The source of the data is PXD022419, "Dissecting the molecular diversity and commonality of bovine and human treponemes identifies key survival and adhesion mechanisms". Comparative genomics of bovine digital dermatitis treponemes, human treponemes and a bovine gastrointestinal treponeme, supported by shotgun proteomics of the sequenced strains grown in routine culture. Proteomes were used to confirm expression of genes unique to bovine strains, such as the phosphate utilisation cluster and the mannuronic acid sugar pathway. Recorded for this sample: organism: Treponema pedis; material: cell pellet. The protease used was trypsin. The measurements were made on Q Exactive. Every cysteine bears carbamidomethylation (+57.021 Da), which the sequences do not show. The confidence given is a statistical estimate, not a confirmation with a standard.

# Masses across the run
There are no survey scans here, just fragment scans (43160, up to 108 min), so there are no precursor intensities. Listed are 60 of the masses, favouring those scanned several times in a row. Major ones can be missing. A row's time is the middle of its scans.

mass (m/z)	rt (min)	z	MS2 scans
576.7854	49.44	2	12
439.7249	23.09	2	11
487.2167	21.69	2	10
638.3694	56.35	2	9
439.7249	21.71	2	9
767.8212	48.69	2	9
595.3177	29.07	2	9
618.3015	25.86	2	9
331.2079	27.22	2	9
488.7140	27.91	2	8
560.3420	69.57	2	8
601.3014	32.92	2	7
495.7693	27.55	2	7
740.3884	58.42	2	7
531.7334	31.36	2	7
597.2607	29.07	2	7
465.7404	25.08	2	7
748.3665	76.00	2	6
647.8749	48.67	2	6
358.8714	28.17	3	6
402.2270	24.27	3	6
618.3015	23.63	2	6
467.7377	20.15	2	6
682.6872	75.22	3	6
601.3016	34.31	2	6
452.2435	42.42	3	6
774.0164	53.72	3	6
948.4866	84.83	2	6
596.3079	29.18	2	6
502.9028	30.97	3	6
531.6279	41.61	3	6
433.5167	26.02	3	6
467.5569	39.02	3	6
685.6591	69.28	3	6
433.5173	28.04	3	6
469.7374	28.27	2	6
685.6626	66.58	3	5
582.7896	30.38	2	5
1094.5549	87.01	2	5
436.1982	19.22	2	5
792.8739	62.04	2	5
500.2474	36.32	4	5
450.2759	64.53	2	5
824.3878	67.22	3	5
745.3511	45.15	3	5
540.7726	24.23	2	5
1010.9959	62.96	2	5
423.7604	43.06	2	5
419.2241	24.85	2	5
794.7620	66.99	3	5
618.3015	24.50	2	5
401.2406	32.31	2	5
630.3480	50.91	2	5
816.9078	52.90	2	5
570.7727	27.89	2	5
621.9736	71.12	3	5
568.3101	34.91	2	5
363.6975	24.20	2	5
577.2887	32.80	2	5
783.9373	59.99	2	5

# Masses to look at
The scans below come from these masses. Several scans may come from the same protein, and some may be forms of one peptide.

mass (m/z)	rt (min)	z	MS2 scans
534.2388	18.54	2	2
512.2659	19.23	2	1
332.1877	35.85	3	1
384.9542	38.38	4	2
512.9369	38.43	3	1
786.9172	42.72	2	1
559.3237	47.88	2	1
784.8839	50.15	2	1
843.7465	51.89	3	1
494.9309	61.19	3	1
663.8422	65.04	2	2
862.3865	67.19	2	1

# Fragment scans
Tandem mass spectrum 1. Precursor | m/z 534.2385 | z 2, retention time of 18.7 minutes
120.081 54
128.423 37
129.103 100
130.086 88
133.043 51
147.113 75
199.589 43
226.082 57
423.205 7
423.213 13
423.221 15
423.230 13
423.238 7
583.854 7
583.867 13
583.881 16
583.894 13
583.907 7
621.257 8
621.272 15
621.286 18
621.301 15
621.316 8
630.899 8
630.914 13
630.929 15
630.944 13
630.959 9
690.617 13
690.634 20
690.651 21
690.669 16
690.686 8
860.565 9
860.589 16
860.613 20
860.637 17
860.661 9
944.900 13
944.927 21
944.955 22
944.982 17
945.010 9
Fragment ions: no ion series assigned
First choice: none found

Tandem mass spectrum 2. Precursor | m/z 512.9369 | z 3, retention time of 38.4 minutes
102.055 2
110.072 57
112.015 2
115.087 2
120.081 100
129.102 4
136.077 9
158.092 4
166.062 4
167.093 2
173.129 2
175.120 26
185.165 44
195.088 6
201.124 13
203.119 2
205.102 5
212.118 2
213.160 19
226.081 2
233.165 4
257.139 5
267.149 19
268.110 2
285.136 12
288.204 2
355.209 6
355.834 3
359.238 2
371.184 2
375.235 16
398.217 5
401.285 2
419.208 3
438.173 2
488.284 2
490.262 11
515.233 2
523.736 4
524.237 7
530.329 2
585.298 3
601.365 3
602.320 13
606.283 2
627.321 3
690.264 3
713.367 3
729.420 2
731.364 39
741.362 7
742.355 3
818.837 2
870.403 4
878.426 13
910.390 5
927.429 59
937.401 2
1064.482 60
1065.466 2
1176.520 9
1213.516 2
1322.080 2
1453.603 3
Fragment ions:
175.120,y1+
375.235,y3+
490.262,y4+
627.321,y5+
741.362,y6+
371.184,y6++
870.403,y7+
927.429,y8+
1064.482,y9+
606.283,y10++
213.160,b2+
158.092,y1-NH3+
910.390,y8-NH3+
523.736,y9-H2O++
524.237,y9-NH3++
185.165,a2+
167.093,int HG-CO
173.129,int LS-CO
195.088,int HG
201.124,int LS
257.139,int FH-CO
285.136,int FH
398.217,int LFH
438.173,int HGEN
102.055,immonium E
110.072,immonium H
120.081,immonium F
First choice: LVLFHGENHDLSR
Certainty: high
From: Peptidase S9 prolyl oligopeptidase (TPE_0725, S6A342, Treponema pedis)

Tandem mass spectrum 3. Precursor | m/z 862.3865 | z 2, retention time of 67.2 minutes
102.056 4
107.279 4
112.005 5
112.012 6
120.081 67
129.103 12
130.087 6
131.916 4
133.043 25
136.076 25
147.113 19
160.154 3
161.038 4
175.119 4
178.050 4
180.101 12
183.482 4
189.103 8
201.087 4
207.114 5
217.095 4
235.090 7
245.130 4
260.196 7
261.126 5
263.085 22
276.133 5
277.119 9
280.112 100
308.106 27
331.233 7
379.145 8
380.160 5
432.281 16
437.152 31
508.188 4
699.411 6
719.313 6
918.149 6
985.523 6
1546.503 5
Fragment ions:
147.113,y1+
260.196,y2+
331.233,y3+
432.281,y4+
985.523,y8+
308.106,b2+
437.152,b3+
508.188,b4+
129.103,y1-H2O+
130.087,y1-NH3+
133.043,a1+
280.112,a2+
201.087,int EA
276.133,int FQ
277.119,int FE
379.145,int CAF
102.056,immonium E
120.081,immonium F
First choice: CFEACAFQMFTALK
Certainty: high
From: Peptidase S9 prolyl oligopeptidase (TPE_0725, S6A342, Treponema pedis)

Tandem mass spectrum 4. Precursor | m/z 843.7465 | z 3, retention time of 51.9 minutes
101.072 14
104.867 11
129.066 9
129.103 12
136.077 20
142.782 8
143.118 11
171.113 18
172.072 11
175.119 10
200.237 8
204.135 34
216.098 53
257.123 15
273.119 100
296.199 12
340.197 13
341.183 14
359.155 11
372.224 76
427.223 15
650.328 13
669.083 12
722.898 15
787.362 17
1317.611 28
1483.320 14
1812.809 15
Fragment ions:
204.135,y2+
372.224,y4+
787.362,y7+
1317.611,y13+
216.098,b2+
273.119,b3+
129.103,y1-H2O+
129.066,int AG
143.118,int GI-CO
171.113,int GI
172.072,int NG
257.123,int QQ
359.155,int SDVG
101.072,immonium Q
136.077,immonium Y
First choice: TNGISDVGIQQVAGSLSDHYDPAGK
Certainty: fairly high
From: Neutral zinc metallopeptidase (TPE_1893, S5ZP14, Treponema pedis)

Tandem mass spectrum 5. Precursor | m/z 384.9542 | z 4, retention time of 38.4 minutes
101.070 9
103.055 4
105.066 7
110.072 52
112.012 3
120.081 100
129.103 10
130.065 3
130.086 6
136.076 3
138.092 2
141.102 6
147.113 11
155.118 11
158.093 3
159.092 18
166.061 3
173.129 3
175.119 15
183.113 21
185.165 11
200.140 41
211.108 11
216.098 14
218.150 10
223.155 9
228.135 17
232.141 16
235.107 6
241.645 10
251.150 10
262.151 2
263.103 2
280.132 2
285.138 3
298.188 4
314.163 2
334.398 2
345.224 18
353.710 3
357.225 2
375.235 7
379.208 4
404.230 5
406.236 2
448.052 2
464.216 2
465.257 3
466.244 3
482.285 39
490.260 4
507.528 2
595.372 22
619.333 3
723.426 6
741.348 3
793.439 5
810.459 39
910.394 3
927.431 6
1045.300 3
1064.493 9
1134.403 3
The same neutral mass as scan 2, at another charge and at about the same time. Shared peaks include that scan's y1+, y3+, y4+, y8+ and y9+.
Fragment ions:
175.119,y1+
262.151,y2+
375.235,y3+
490.260,y4+
314.163,y5++
927.431,y8+
464.216,y8++
1064.493,y9+
158.093,y1-NH3+
357.225,y3-H2O+
910.394,y8-NH3+
185.165,a2+
110.072,immonium H
120.081,immonium F
First choice: LVLFHGENHDLSR
Certainty: high
From: Peptidase S9 prolyl oligopeptidase (TPE_0725, S6A342, Treponema pedis)
Further peaks fit a co-eluting peptide: INISQIHIGR, charge 3, m/z 384.23; its peaks: b2+ 228.135, y2+ 232.141, y3+ 345.224, y4+ 482.285, y6+ 723.426, y7+ 810.459

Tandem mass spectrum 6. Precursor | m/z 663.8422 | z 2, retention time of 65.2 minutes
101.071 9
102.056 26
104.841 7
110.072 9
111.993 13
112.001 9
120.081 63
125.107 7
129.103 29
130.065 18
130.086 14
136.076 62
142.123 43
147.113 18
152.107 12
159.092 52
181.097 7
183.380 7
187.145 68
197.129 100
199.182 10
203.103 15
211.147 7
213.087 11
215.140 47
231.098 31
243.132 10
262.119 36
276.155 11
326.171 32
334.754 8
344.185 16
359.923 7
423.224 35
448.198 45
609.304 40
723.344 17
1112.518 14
Fragment ions:
147.113,y1+
276.155,y2+
423.224,y3+
609.304,y4+
723.344,y5+
215.140,b2+
344.185,b3+
129.103,y1-H2O+
130.086,y1-NH3+
197.129,b2-H2O+
326.171,b3-H2O+
187.145,a2+
203.103,int TE-CO
213.087,int TE-H2O
231.098,int TE
243.132,int EI
262.119,int FN
448.198,int FNW
102.056,immonium E
120.081,immonium F
159.092,immonium W
First choice: LTEIFNWFEK
Certainty: high
From: Peptidase S9 prolyl oligopeptidase (TPE_0725, S6A342, Treponema pedis)

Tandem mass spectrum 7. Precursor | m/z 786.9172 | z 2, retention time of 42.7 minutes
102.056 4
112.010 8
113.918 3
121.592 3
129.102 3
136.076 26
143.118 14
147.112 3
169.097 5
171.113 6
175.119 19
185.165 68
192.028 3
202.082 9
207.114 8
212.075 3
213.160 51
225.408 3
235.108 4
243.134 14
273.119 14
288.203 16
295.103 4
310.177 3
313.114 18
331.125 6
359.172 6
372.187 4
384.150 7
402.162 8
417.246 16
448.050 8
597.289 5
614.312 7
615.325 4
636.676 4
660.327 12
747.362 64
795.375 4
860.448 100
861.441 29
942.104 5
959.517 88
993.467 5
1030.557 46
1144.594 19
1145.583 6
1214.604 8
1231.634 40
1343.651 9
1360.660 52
Fragment ions:
175.119,y1+
288.203,y2+
417.246,y3+
660.327,y5+
747.362,y6+
860.448,y7+
959.517,y8+
1030.557,y9+
1144.594,y10+
1231.634,y11+
1360.660,y12+
213.160,b2+
614.312,b6+
1214.604,y11-NH3+
1343.651,y12-NH3+
597.289,b6-NH3+
185.165,a2+
143.118,int AV-CO
171.113,int AV
202.082,int SN
243.134,int LE
273.119,int SNA
313.114,int ESN-H2O
331.125,int ESN
372.187,int SNAV
402.162,int ESNA
102.056,immonium E
First choice: VLESNAVLSQDELR
Certainty: high
From: Neutral zinc metallopeptidase (TPE_1893, S5ZP14, Treponema pedis)

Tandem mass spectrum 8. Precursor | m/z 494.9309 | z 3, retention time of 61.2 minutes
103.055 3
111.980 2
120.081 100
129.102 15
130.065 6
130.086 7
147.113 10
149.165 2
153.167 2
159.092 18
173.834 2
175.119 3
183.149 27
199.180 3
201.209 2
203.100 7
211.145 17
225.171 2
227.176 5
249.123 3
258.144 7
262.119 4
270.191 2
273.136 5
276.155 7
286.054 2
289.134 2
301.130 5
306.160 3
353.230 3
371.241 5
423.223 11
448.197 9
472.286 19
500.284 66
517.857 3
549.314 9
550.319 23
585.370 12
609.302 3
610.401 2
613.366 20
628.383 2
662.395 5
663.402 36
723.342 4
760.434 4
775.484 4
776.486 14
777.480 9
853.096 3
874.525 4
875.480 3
Relative to scan 6, this peptide measures about 156.10 Da heavier. Shared peaks include that scan's y1+, y2+, y3+, y4+ and y5+. Shifted by that mass: scan 6's b2+ to 371.241 (b3+ here), b3+ to 500.284 (b4+ here).
Fragment ions:
147.113,y1+
276.155,y2+
423.223,y3+
609.302,y4+
723.342,y5+
270.191,b2+
371.241,b3+
500.284,b4+
613.366,b5+
760.434,b6+
129.102,y1-H2O+
130.086,y1-NH3+
258.144,y2-H2O+
353.230,b3-H2O+
472.286,a4+
585.370,a5+
262.119,int FN
273.136,int NW-CO
301.130,int NW
448.197,int FNW
120.081,immonium F
159.092,immonium W
First choice: RLTEIFNWFEK
Certainty: high
From: Peptidase S9 prolyl oligopeptidase (TPE_0725, S6A342, Treponema pedis)

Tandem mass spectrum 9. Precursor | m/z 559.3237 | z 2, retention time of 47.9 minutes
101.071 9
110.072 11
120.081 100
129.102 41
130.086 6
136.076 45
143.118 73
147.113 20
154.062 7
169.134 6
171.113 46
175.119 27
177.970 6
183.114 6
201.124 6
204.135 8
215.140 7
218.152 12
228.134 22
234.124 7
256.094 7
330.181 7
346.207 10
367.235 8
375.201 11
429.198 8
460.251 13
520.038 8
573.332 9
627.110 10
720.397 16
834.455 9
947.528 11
Fragment ions:
147.113,y1+
218.152,y2+
346.207,y4+
460.251,y5+
573.332,y6+
720.397,y7+
834.455,y8+
947.528,y9+
171.113,b2+
129.102,y1-H2O+
130.086,y1-NH3+
201.124,y2-NH3+
143.118,a2+
228.134,int LN
375.201,int LNF
120.081,immonium F
First choice: AVLNFLNGAAK
Certainty: high
From: Methyltransferase (TPE_2144, S6A1E9, Treponema pedis)

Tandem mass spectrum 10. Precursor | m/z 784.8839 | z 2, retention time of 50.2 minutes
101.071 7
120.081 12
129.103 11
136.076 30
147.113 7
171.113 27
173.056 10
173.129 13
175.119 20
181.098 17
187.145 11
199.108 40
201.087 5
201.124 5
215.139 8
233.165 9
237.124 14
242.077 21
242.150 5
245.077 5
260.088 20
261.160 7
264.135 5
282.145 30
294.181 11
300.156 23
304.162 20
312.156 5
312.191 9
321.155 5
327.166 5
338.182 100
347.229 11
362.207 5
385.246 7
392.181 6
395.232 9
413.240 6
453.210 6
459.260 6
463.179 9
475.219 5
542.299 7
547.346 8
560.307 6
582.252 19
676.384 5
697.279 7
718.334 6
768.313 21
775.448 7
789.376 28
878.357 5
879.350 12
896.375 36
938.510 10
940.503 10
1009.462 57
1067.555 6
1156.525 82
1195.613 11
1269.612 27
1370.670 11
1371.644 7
Fragment ions:
175.119,y1+
338.182,y2+
453.210,y3+
582.252,y4+
697.279,y5+
768.313,y6+
896.375,y7+
1009.462,y8+
1156.525,y9+
1269.612,y10+
1370.670,y11+
199.108,b2+
300.156,b3+
413.240,b4+
560.307,b5+
321.155,y2-NH3+
878.357,y7-H2O+
879.350,y7-NH3+
181.098,b2-H2O+
282.145,b3-H2O+
395.232,b4-H2O+
542.299,b5-H2O+
171.113,a2+
385.246,a4+
187.145,int TL-CO
215.139,int TL
233.165,int LF-CO
242.150,int IQ
245.077,int DE
261.160,int LF
294.181,int PTL-H2O
312.191,int PTL
362.207,int TLF
459.260,int PTLF
101.071,immonium Q
120.081,immonium F
136.076,immonium Y
First choice: TPTLFIQADEDYR
Certainty: high
From: Peptidase S9 prolyl oligopeptidase (TPE_0725, S6A342, Treponema pedis)

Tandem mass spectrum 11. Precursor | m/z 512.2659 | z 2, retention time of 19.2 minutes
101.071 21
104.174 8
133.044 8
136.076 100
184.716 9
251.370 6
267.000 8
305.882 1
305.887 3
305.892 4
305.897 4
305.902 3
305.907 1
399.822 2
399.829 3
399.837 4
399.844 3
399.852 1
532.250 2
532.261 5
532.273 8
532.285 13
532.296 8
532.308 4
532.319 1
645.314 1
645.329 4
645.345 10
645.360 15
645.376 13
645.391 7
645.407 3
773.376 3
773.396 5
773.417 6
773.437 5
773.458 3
Fragment ions:
532.285,y4+
645.360,y5+
773.417,y6+
101.071,immonium Q
136.076,immonium Y
First choice: YSQIQTQR
Certainty: fairly high
From: Neutral zinc metallopeptidase (TPE_1893, S5ZP14, Treponema pedis)

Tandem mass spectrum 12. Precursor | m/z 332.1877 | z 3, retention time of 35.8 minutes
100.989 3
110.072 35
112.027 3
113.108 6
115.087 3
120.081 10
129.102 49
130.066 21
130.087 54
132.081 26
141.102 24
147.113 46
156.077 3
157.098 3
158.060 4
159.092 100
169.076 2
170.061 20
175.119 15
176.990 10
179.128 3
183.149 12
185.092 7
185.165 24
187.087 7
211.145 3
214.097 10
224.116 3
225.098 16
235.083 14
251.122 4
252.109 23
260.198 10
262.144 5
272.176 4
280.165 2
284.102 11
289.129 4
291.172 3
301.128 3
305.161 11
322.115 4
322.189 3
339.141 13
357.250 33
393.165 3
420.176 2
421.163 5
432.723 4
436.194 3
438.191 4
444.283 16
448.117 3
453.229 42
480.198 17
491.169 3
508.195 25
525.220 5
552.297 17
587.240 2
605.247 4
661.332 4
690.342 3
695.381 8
Fragment ions:
147.113,y1+
260.198,y2+
357.250,y3+
179.128,y3++
444.283,y4+
291.172,y5++
695.381,y6+
129.102,y1-H2O+
130.087,y1-NH3+
432.723,y7-NH3++
272.176,a2+
339.141,int NHS
436.194,int NHSP
438.191,int WNH
525.220,int WNHS
110.072,immonium H
159.092,immonium W
First choice: LWNHSPLK
Certainty: high
From: Peptidase S9 prolyl oligopeptidase (TPE_0725, S6A342, Treponema pedis)

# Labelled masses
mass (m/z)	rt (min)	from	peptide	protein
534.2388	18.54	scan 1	unknown	-
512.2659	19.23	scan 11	YSQIQTQR	Neutral zinc metallopeptidase (S5ZP14)
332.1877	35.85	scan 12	LWNHSPLK	Peptidase S9 prolyl oligopeptidase (S6A342)
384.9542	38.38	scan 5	LVLFHGENHDLSR	Peptidase S9 prolyl oligopeptidase (S6A342)
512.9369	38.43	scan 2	LVLFHGENHDLSR	Peptidase S9 prolyl oligopeptidase (S6A342)
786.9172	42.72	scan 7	VLESNAVLSQDELR	Neutral zinc metallopeptidase (S5ZP14)
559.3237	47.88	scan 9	AVLNFLNGAAK	Methyltransferase (S6A1E9)
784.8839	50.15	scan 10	TPTLFIQADEDYR	Peptidase S9 prolyl oligopeptidase (S6A342)
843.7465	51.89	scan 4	TNGISDVGIQQVAGSLSDHYDPAGK	Neutral zinc metallopeptidase (S5ZP14)
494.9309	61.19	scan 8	RLTEIFNWFEK	Peptidase S9 prolyl oligopeptidase (S6A342)
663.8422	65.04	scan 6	LTEIFNWFEK	Peptidase S9 prolyl oligopeptidase (S6A342)
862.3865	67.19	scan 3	CFEACAFQMFTALK	Peptidase S9 prolyl oligopeptidase (S6A342)

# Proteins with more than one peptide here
- Scans 2, 3, 5, 6, 8, 10 and 12: 6 peptides of Peptidase S9 prolyl oligopeptidase (TPE_0725, S6A342, Treponema pedis). These scans cover residues 571-578, 585-611, 619-631 and 641-651 of its 656 residues.
- Scans 4, 7 and 11: 3 peptides of Neutral zinc metallopeptidase (TPE_1893, S5ZP14, Treponema pedis). These scans cover residues 34-41, 55-79 and 180-193 of its 228 residues.